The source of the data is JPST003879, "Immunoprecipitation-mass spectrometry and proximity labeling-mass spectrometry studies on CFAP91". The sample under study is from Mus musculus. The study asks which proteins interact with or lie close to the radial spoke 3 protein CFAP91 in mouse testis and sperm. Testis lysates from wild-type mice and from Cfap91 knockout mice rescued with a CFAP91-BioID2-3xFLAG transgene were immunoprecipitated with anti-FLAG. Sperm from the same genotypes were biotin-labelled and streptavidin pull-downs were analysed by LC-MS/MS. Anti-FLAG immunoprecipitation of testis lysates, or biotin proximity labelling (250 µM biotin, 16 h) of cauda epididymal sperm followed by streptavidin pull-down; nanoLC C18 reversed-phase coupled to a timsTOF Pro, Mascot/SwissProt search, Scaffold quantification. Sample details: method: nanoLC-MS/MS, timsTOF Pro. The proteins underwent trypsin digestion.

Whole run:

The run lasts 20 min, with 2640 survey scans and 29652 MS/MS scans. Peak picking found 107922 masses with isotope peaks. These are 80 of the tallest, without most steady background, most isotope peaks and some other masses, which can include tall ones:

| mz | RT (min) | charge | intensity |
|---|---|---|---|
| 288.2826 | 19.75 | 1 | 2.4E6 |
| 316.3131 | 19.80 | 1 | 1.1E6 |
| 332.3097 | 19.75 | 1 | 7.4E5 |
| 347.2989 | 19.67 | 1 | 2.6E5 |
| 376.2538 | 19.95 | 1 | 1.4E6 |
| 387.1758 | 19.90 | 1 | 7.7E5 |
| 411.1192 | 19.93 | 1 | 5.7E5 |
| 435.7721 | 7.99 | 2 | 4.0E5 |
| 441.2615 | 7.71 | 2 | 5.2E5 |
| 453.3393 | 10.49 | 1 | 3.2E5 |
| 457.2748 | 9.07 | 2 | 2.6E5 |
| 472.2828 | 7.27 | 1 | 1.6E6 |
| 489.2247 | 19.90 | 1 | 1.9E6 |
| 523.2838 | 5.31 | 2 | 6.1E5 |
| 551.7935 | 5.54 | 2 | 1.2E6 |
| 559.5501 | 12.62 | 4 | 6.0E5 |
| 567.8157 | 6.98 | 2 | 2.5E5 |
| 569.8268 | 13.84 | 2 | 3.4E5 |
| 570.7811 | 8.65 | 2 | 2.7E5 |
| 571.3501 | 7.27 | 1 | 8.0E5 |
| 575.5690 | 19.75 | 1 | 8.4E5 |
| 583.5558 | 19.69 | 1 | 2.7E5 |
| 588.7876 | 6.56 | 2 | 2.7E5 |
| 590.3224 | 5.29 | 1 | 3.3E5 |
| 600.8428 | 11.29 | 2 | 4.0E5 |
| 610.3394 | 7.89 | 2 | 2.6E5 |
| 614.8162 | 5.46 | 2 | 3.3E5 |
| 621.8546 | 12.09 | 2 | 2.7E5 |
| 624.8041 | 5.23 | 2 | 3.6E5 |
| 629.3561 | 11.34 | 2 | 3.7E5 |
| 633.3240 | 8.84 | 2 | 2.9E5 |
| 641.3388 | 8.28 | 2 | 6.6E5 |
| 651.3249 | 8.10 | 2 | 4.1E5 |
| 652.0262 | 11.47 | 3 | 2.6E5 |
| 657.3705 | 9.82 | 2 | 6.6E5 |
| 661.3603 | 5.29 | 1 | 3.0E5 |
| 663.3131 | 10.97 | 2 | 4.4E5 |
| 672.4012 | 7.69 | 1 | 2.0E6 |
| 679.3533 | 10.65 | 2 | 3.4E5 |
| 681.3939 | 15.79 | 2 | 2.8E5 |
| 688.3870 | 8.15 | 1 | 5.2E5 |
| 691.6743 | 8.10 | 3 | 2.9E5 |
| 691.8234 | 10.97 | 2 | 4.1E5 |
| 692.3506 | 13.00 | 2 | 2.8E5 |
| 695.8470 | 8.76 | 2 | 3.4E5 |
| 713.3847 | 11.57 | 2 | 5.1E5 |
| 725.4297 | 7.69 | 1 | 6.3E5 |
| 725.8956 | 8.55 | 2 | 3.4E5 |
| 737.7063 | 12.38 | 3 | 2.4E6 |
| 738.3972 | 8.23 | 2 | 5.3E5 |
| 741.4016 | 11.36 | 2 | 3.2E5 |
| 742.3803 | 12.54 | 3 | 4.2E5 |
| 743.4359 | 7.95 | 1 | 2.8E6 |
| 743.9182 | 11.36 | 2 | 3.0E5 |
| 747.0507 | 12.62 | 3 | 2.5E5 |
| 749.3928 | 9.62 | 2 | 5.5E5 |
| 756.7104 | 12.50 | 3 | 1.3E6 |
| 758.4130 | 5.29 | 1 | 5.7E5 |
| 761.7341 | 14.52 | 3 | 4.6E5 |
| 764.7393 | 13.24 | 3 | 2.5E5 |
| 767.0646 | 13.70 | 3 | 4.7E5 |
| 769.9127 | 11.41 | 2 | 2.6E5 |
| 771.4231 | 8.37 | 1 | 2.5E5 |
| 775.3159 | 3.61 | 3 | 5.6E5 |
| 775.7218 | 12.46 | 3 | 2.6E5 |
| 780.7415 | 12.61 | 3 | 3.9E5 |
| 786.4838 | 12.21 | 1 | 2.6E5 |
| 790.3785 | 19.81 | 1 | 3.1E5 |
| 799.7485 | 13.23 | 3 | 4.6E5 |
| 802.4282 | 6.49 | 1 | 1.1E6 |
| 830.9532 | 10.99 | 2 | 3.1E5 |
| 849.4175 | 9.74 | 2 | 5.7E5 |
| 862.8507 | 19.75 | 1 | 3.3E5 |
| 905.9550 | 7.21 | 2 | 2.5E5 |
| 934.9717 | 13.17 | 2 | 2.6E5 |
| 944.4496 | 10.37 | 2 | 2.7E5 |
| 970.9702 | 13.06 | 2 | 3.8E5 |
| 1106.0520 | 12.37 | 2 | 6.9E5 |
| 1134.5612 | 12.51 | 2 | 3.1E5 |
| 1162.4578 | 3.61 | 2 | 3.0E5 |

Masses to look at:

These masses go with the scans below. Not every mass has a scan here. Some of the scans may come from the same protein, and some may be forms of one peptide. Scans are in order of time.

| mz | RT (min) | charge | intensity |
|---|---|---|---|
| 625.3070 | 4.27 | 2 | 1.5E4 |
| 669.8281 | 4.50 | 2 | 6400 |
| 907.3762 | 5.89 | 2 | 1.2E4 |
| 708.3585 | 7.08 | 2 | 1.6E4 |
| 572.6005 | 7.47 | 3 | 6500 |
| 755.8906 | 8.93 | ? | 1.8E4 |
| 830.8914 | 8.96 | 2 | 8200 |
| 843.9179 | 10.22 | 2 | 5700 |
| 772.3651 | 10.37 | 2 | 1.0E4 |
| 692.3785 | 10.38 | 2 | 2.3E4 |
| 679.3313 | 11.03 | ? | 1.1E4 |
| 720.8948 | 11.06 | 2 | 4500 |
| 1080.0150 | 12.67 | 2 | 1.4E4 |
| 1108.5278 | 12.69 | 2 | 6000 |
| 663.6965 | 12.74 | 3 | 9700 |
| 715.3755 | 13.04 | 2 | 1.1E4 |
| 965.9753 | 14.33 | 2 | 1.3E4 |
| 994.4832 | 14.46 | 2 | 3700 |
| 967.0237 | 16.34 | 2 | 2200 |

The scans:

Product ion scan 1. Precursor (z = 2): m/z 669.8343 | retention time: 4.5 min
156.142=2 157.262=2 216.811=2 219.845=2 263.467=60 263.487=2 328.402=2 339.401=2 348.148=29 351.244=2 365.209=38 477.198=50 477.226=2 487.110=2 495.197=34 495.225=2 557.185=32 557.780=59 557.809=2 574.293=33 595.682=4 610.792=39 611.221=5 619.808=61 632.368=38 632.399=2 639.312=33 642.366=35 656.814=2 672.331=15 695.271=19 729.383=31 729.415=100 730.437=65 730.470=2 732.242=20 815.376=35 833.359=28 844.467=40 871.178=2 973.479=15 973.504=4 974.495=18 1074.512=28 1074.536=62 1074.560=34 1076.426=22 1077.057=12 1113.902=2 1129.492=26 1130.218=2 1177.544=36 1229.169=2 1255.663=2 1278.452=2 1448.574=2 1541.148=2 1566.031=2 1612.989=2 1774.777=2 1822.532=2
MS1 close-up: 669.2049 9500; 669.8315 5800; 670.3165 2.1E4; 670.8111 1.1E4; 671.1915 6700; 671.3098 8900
Shortlist:
1. TYTEDPKESLR 95%
Peak annotations: 729.415 y6; 1074.536 y9; 477.198 b4-18; 844.467 y7; 610.792 y10-17^2+; 365.209 y6^2+; 632.368 y5; 495.197 b4; 348.148 b3-18; 973.504 y8

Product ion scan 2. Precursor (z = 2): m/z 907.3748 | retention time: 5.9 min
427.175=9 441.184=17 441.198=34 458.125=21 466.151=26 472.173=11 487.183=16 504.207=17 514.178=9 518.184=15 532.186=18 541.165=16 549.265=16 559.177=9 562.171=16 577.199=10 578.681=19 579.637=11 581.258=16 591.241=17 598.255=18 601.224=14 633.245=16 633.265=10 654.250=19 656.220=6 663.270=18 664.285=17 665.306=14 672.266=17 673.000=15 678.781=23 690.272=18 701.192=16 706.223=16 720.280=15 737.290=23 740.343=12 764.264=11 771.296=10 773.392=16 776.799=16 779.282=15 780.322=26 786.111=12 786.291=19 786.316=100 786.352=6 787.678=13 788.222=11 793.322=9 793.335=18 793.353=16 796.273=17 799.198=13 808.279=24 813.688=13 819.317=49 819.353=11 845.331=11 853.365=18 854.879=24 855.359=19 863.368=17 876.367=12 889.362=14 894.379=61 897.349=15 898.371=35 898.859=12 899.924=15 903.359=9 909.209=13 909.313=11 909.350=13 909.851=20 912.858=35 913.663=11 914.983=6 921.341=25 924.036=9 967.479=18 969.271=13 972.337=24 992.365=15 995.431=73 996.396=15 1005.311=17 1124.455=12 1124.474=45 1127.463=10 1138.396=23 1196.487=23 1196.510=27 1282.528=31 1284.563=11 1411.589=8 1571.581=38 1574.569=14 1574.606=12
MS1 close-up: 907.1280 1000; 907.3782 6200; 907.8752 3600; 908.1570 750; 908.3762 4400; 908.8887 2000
Shortlist:
1. IEC[+57.0215]ESAETTEDC[+57.0215]IEK 99%
Peak annotations: 786.316 y13^2+; 995.431 y8; 894.379 y7; 819.317 b7; 1124.474 y9; 1571.581 y13; 898.371 precursor-18^2+; 1282.528 y11; 793.335 y6; 598.255 y10^2+; 690.272 b6; 672.266 b6-18; 664.285 y5; 549.265 y4; 601.224 b5-18; 876.367 y7-18; 898.859 precursor-17^2+; 633.265 y11-17^2+; 1411.589 y12

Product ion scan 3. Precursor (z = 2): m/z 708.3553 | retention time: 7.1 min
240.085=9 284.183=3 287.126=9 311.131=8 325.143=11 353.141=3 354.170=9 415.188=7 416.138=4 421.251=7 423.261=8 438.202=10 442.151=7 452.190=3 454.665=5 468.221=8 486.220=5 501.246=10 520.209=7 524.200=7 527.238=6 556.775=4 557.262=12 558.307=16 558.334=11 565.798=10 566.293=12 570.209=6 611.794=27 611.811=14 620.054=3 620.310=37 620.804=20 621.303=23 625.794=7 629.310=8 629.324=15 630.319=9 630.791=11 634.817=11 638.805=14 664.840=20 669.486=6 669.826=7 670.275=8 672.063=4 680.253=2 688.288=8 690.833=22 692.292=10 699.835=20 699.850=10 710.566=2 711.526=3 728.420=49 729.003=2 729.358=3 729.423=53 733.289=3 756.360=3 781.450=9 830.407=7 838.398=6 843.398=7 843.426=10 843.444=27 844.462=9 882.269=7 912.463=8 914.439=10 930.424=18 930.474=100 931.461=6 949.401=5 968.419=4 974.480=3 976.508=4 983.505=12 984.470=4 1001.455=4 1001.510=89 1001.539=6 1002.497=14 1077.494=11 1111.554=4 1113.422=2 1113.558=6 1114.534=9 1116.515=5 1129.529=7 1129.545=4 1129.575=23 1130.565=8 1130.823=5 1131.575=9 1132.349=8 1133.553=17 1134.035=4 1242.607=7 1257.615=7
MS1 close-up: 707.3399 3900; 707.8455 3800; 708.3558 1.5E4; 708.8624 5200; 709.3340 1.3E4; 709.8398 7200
Shortlist:
1. SAQQASDGLHFVR 99%
Peak annotations: 930.474 y8; 1001.510 y9; 728.420 y6; 620.310 y11-18^2+; 843.444 y7; 621.303 b12^2+; 1129.575 y10; 664.840 y12^2+; 620.804 y11-17^2+; 699.835 precursor-17^2+; 558.307 y4; 629.324 y11^2+; 983.505 y9-18; 468.221 b5-18; 912.463 y8-18; 688.288 b7; 670.275 b7-18; 415.188 b4; 1257.615 y11; 421.251 y3; 1111.554 y10-18; 556.775 y10-17^2+

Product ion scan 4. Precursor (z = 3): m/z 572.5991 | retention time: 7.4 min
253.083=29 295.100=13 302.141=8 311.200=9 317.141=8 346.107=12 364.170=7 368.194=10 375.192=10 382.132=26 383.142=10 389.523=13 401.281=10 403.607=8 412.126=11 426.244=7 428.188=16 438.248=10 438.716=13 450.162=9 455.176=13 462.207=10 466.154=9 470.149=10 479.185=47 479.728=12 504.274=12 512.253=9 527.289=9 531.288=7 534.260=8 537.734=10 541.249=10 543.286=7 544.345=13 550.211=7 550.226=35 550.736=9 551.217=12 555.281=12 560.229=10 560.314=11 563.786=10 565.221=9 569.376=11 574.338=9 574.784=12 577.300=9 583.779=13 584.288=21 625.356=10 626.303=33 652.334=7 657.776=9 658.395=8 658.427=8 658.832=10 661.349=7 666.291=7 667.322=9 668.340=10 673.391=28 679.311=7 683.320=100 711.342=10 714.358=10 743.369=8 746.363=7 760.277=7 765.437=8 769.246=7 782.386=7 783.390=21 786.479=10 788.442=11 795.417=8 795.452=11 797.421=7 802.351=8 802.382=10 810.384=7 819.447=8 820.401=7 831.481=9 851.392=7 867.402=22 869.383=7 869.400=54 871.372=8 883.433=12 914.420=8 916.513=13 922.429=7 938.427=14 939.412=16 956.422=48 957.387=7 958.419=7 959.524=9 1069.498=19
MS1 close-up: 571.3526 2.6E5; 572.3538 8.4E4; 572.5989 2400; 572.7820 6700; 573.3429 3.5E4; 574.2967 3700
Shortlist:
1. DHEPAPLSWGNHEAR 99%
Peak annotations: 683.320 y6; 869.400 y7; 956.422 y8; 479.185 b4; 550.226 b5; 626.303 y5; 382.132 b3; 1069.498 y9; 939.412 y8-17; 938.427 y8-18; 583.779 y10^2+; 574.784 y10-18^2+; 658.832 y12-18^2+; 375.192 y3; 512.253 y4; 851.392 y7-18; 666.291 y6-17

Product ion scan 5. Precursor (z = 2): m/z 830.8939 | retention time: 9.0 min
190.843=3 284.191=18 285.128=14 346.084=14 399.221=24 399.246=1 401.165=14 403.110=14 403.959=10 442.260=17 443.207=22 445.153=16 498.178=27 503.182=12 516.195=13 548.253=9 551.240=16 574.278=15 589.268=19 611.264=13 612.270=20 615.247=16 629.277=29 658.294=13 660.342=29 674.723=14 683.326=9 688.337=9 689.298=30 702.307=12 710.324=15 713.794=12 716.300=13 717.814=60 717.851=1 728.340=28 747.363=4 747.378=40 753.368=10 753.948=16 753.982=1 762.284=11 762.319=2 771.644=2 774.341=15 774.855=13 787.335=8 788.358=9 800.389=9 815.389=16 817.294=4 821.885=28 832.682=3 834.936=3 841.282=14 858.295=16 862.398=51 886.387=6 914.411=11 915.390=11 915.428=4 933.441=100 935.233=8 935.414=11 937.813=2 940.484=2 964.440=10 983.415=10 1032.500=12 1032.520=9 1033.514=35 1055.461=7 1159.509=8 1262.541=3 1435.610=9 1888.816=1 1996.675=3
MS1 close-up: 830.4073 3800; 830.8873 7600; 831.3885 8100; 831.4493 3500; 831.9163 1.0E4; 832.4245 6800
Shortlist:
1. LLGDDDVADSSAFHAK 99%
Peak annotations: 933.441 y9; 717.814 y14^2+; 862.398 y8; 747.378 y7; 689.298 y13^2+; 629.277 b6; 660.342 y6; 821.885 precursor-18^2+; 728.340 b7; 399.221 b4; 445.153 int DDDV; 574.278 y11^2+; 710.324 b7-18; 774.341 y15^2+; 403.110 int GDDD; 401.165 int LGDD; 611.264 b6-18; 914.411 b9; 983.415 b10-18; 1032.520 y10; 1159.509 b12; 915.428 y9-18; 1262.541 y12

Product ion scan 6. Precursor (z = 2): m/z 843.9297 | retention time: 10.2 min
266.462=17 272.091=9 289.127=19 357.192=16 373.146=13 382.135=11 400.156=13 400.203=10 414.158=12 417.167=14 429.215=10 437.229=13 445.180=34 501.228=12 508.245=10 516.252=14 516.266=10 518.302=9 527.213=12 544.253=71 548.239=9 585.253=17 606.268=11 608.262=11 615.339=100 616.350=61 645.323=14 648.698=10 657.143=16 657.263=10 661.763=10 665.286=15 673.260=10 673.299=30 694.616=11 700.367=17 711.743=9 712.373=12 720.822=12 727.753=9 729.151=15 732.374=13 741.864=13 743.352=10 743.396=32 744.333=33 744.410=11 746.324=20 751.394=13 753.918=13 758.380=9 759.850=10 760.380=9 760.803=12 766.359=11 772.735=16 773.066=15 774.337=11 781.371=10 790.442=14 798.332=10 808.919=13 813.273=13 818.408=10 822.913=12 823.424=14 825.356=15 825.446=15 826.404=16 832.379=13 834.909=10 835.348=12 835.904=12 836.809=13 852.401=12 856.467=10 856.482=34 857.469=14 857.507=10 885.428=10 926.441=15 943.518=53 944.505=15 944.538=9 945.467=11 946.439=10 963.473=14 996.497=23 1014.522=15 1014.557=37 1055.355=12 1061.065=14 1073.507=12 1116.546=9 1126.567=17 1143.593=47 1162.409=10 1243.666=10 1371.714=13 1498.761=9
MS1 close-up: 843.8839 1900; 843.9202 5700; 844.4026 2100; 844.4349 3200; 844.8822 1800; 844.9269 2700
Shortlist:
1. [+57.0215]-MQQVEASLQPETLR 80%
2. M[+57.0215]QQVEASLQPETLR 5%
Peak annotations (top candidate): 615.339 y5; 544.253 b4; 943.518 y8; 1143.593 y10; 1014.557 y9; 856.482 y7; 445.180 b3; 744.333 b6; 743.396 y6; 673.299 b5; 289.127 a2; 1126.567 y10-17; 926.441 b8-18; 834.909 precursor-18^2+; 1498.761 y13; 518.302 y4

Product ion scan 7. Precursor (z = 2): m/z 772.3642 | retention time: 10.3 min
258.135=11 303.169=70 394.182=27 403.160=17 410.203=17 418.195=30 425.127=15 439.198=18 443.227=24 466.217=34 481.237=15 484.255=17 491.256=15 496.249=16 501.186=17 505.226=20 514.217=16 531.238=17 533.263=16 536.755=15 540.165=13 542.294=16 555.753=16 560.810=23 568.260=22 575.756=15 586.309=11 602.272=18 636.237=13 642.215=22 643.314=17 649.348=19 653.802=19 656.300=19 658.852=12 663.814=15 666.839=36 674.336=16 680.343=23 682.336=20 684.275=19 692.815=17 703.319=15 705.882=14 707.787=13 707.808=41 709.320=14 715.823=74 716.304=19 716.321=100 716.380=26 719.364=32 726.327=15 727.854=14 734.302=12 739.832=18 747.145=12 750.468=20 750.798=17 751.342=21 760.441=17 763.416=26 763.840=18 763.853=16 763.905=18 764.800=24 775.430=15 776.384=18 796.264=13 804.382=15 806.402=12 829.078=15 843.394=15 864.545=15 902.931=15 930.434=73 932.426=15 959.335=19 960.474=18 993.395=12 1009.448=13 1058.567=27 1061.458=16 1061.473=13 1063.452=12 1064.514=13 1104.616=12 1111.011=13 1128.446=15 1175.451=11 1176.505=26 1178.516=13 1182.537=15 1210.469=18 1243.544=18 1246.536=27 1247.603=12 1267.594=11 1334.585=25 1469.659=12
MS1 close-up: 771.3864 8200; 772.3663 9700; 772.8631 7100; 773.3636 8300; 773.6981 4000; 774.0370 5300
Shortlist:
1. LPSANMSYYVDQR 90%
Peak annotations: 716.321 y12^2+ 13C; 715.823 y12^2+; 930.434 y7; 1246.536 y10; 680.343 y5; 531.238 y8^2+; 763.853 precursor-17^2+; 843.394 y6; 1009.448 b9-18; 1061.473 y8

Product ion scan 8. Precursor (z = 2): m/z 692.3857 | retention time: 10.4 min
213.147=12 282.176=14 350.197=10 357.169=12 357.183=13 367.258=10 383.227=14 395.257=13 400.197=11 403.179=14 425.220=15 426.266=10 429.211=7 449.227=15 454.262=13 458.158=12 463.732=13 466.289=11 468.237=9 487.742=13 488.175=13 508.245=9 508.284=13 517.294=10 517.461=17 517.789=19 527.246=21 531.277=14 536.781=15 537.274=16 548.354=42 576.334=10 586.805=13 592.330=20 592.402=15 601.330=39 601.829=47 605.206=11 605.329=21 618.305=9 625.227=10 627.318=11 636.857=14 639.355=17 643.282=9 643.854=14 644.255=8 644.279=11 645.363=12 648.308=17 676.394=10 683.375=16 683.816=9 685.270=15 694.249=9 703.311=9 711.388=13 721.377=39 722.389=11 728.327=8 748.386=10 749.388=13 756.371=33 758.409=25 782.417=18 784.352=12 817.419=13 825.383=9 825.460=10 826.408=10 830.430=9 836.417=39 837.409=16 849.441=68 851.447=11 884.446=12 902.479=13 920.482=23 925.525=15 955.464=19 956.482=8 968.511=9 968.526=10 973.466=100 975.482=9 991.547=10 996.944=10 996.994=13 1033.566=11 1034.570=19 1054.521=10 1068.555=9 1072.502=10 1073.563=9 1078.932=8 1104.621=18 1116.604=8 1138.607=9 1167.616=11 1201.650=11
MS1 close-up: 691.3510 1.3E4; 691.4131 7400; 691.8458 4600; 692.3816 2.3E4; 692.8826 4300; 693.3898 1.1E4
Shortlist:
1. VLVVHDGFEGLAK 90%
Peak annotations: 973.466 y9; 849.441 b8-18; 548.354 b5; 721.377 y7; 836.417 y8; 955.464 y9-18; 683.375 precursor-18^2+; 536.781 y10^2+; 645.363 b6-18; 517.294 y5; 1054.521 y10-18

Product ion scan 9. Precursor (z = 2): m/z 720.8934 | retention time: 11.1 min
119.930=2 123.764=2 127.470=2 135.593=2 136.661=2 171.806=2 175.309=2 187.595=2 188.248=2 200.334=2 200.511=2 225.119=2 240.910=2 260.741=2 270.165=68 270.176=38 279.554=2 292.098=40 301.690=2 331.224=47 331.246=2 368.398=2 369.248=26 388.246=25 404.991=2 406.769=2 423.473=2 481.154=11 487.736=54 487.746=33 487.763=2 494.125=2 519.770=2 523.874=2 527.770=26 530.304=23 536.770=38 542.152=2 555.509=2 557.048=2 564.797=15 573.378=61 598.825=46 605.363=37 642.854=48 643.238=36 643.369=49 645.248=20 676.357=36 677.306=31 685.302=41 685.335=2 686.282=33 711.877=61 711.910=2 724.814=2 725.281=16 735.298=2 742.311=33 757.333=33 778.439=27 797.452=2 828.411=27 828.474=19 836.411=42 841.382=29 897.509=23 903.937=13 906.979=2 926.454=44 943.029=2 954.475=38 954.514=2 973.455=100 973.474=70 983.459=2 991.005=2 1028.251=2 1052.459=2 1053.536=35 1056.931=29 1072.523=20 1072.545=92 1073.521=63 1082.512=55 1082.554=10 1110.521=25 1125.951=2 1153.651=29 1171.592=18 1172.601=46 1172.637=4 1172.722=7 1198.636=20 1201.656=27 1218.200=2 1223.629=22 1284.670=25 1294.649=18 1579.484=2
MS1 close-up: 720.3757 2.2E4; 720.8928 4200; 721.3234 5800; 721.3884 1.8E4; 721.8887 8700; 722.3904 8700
Against scan 8, the neutral mass is about 57.02 Da heavier. The peaks in common include that scan's y8, y9 and y10^2+. Moved by the same mass: that scan's b5 to 605.363.
Shortlist:
1. [+57.0215]-VLVVHDGFEGLAK 70%
Peak annotations: 1072.545 y10; 973.474 y9; 711.877 precursor-18^2+; 642.854 y12^2+; 836.411 y8; 536.770 y10^2+; 270.176 b2; 605.363 b5; 1053.536 b9; 369.248 b3; 527.770 y10-18^2+; 388.246 y4; 1284.670 y12; 1223.629 b11; 1294.649 b12; 1171.592 y11

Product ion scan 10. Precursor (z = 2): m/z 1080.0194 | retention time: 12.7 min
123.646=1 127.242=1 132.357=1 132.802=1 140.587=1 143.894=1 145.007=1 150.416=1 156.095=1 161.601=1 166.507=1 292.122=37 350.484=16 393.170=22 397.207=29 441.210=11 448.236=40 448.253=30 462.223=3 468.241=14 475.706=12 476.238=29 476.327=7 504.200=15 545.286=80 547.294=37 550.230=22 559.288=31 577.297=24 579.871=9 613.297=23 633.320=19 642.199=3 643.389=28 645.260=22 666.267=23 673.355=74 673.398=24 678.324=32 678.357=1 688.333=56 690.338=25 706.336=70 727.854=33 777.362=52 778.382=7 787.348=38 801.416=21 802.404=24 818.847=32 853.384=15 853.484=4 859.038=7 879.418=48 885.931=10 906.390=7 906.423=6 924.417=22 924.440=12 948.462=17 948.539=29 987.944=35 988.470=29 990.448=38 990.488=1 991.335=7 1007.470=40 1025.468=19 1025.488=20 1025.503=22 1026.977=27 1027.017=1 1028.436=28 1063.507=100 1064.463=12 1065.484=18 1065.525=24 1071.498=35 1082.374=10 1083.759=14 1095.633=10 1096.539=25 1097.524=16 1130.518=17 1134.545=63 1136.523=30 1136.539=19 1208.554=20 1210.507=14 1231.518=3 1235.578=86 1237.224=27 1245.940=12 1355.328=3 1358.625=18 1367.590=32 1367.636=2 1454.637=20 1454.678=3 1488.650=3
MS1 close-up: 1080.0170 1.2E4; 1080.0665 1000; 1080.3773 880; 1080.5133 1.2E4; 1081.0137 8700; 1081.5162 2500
Shortlist:
1. ALYQTEAFTADFQQPTEAK 99%
Peak annotations: 1063.507 y9; 1235.578 y11; 545.286 y5; 673.355 y6; 706.336 b6; 1134.545 y10; 688.333 b6-18; 777.362 b7; 1007.470 b9-18; 448.236 y4; 1071.498 precursor-17^2+; 987.944 y17^2+; 559.288 b5-18; 448.253 a4; 476.238 b4; 1096.539 b10; 577.297 b5; 801.416 y7; 1025.488 b9; 1358.625 b12; 948.462 y8; 924.440 b8; 906.423 y16^2+

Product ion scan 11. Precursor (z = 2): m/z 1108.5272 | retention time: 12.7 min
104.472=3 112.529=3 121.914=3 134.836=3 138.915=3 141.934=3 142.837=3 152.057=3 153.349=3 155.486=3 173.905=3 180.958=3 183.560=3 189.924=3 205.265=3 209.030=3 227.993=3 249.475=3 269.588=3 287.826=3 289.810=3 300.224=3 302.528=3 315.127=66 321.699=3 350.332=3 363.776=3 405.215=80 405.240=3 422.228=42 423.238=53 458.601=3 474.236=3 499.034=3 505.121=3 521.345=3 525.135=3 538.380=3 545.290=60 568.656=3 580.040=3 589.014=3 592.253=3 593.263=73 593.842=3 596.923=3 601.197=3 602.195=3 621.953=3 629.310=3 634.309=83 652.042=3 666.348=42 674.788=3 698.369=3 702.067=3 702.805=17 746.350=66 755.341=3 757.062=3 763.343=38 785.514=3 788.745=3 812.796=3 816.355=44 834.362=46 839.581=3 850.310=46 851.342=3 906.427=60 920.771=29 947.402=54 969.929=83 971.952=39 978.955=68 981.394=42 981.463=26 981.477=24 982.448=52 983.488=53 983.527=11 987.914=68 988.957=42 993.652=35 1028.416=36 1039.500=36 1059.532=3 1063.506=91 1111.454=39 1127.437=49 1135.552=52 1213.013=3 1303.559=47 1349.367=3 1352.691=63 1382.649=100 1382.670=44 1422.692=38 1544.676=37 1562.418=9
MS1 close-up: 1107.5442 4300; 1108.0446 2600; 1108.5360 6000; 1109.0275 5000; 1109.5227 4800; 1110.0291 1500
Shortlist: none found

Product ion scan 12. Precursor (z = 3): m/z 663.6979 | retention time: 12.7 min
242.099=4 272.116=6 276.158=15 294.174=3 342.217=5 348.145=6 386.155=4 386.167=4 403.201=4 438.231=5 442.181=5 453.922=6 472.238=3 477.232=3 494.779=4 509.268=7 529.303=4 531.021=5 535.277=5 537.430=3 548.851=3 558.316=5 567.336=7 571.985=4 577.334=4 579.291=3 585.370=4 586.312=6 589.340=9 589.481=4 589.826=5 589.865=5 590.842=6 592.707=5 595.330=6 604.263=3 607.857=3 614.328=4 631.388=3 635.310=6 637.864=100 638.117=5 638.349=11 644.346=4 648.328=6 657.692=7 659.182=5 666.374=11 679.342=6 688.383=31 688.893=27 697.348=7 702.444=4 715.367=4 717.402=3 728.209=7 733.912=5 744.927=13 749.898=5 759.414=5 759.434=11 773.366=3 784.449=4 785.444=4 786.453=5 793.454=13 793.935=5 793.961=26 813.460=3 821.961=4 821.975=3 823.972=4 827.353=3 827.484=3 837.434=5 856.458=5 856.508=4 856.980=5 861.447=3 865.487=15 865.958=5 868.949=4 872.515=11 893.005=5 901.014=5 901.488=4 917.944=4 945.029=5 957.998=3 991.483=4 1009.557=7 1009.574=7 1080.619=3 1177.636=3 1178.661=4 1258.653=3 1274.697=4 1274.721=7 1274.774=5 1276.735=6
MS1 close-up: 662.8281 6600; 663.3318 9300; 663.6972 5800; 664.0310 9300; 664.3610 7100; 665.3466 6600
Shortlist:
1. TSASGPLTPPAHLQLLETR 99%
Peak annotations: 637.864 y11^2+; 688.383 y12^2+; 865.487 y16^2+; 744.927 y13^2+; 793.454 y14^2+; 872.515 y7; 759.434 y6; 589.340 y10^2+; 697.348 b8-18; 1009.574 y8; 657.692 precursor-18^3+; 1274.721 y11; 901.014 y17^2+; 856.980 y16-17^2+; 386.167 b5-18; 577.334 int PLTPPA; 715.367 b8; 784.449 y14-18^2+; 821.961 y15^2+; 631.388 y5; 813.460 y15-17^2+; 1080.619 y9

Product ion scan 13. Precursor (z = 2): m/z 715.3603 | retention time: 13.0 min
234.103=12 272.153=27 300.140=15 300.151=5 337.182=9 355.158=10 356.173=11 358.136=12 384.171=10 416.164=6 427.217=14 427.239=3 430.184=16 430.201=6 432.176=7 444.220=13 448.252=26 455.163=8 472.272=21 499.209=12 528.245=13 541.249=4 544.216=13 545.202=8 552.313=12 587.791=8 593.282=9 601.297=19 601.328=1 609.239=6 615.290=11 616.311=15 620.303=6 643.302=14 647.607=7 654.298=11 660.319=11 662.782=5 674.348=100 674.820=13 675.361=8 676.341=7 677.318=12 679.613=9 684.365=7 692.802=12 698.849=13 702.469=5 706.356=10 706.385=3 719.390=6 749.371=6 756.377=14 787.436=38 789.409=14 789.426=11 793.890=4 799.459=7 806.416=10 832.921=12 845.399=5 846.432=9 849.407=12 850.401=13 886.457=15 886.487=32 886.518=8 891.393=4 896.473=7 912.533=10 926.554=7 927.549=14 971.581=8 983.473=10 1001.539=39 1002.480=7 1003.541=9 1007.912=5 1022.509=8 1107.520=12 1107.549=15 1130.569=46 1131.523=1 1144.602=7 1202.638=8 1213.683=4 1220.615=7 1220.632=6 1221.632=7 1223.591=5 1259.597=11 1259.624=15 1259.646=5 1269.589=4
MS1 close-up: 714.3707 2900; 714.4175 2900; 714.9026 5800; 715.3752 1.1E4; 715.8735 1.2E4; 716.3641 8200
Shortlist:
1. [+57.0215]-LEEDVLPEMGIK 85%
Peak annotations: 674.348 y6; 1130.569 y10; 1001.539 y9; 787.436 y7; 448.252 y4; 1259.624 y11; 756.377 b6; 643.302 b5; 528.245 int PEMGI; 544.216 b4; 706.356 precursor-18^2+; 886.518 y8; 300.151 b2

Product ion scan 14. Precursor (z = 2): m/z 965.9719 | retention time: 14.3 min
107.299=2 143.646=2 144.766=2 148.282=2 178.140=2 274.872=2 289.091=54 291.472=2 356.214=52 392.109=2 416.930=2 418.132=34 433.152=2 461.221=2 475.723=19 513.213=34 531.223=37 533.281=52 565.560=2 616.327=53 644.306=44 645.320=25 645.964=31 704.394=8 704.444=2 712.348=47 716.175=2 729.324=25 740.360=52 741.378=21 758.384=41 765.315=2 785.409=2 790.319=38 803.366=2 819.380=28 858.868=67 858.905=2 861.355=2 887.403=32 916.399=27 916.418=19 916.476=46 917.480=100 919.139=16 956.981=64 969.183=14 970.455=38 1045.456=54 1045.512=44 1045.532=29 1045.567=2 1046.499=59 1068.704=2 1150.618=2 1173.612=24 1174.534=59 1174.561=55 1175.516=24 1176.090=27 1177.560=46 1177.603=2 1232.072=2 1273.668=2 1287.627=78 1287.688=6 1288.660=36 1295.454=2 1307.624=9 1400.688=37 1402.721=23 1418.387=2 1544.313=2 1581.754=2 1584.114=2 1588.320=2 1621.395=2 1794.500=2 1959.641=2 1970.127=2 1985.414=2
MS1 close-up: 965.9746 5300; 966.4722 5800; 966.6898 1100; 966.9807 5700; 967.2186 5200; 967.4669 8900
Shortlist:
1. QC[+57.0215]ELLLEEPDLDSTIR 99%
Peak annotations: 1287.627 y11; 956.981 precursor-18^2+; 1174.561 y10; 289.091 b2; 740.360 b6-17; 916.476 y8; 644.306 b5; 1045.512 y9; 531.223 b4; 418.132 b3; 513.213 b4-18; 704.394 y6

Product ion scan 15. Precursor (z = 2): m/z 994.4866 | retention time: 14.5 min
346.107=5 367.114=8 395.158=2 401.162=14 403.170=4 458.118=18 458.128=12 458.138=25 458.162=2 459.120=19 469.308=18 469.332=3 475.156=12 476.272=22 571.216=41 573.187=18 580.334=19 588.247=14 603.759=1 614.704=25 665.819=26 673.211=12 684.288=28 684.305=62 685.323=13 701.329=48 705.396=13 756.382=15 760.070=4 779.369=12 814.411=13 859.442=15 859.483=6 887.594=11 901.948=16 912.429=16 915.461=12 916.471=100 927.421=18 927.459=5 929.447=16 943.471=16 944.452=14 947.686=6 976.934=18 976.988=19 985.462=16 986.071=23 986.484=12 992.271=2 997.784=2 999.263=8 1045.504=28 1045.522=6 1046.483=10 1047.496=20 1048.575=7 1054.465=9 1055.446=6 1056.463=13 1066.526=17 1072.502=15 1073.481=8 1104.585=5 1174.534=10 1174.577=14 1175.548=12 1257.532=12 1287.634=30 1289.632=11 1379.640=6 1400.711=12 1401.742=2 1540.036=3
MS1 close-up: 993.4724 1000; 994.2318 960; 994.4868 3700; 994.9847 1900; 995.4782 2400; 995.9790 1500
Shortlist:
1. [+57.0215]-QC[+57.0215]ELLLEEPDLDSTIR 40%
Peak annotations: 916.471 y8; 684.305 b5-17; 701.329 b5; 571.216 b4-17; 1287.634 y11; 458.138 b3-17; 985.462 precursor-18^2+; 943.471 b7; 901.948 y15^2+; 1072.502 b8; 588.247 b4; 1174.577 y10; 814.411 b6; 475.156 b3; 915.461 a7; 1400.711 y12; 1379.640 b11-18; 1045.522 y9

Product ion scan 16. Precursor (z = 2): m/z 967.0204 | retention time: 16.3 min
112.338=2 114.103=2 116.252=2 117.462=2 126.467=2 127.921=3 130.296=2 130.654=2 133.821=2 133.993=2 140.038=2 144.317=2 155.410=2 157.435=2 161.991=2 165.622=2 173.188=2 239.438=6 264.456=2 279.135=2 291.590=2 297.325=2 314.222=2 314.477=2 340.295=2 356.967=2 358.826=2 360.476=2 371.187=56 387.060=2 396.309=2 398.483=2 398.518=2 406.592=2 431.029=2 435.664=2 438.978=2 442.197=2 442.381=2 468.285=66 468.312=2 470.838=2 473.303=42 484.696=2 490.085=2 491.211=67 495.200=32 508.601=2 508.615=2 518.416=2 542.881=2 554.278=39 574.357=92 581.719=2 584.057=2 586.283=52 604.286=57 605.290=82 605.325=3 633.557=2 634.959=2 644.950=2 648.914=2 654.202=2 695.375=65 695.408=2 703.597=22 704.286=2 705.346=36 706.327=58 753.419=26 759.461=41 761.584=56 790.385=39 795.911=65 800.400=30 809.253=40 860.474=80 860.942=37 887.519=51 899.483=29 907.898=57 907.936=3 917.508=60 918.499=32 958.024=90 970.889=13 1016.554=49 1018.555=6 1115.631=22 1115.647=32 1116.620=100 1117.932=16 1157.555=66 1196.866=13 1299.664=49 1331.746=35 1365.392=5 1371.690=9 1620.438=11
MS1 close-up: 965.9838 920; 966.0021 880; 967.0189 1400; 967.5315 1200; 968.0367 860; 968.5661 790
Shortlist:
1. TLSSSQTIVEEALTAGVVK 90%
Peak annotations: 574.357 y6; 958.024 precursor-18^2+; 1157.555 b11-18; 917.508 b9; 604.286 b6; 371.187 b4-18; 586.283 b6-18; 887.519 y9; 1016.554 y10; 473.303 y5; 705.346 b7; 800.400 b8-18; 899.483 b9-18; 1115.631 y11

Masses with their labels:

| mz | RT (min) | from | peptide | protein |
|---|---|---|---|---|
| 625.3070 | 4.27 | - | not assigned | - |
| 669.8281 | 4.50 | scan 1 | TYTEDPKESLR | Ift140 |
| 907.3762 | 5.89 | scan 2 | IEC[+57.0215]ESAETTEDC[+57.0215]IEK | Tf |
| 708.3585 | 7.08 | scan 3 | SAQQASDGLHFVR | Wdr62 |
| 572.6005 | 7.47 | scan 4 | DHEPAPLSWGNHEAR | Wdr62 |
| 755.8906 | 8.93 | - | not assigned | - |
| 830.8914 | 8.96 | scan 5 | LLGDDDVADSSAFHAK | Wdr62 |
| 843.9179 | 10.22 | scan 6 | [+57.0215]-MQQVEASLQPETLR (site uncertain) | Serpina3k (or a close relative) |
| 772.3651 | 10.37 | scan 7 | LPSANMSYYVDQR | Ift140 |
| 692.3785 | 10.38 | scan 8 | VLVVHDGFEGLAK | Pfkm |
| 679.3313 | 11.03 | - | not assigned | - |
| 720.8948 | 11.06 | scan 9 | [+57.0215]-VLVVHDGFEGLAK (uncertain) | Pfkm, if the peptide is right |
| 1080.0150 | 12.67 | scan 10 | ALYQTEAFTADFQQPTEAK | Serpina3k |
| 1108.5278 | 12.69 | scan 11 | not assigned | - |
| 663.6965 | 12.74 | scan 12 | TSASGPLTPPAHLQLLETR | Wdr62 |
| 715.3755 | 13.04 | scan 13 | [+57.0215]-LEEDVLPEMGIK | Serpina3k |
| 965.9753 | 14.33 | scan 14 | QC[+57.0215]ELLLEEPDLDSTIR | Ift140 |
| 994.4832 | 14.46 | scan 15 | [+57.0215]-QC[+57.0215]ELLLEEPDLDSTIR (only a guess) | Ift140, if the peptide is right |
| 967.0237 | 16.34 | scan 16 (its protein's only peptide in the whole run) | TLSSSQTIVEEALTAGVVK | Ttc12 (rests on one peptide) |

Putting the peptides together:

- Scans 1, 7 and 14: 3 peptides of Intraflagellar transport protein 140 homolog (Ift140, E9PY46). These scans cover residues 1349-1375 and 1407-1419 of its 1464 residues. Scan 15 may belong here too.
- Scans 3, 4, 5 and 12: 4 peptides of WD repeat-containing protein 62 (Wdr62, Q3U3T8). These scans cover residues 609-621, 840-855, 1275-1289 and 1357-1375 of its 1523 residues.
- Scans 6, 10 and 13: 3 peptides of Serine protease inhibitor A3K (Serpina3k, P07759). These scans cover residues 158-176, 283-296 and 323-334 of its 418 residues. 1 of the peptides could also come from a close relative.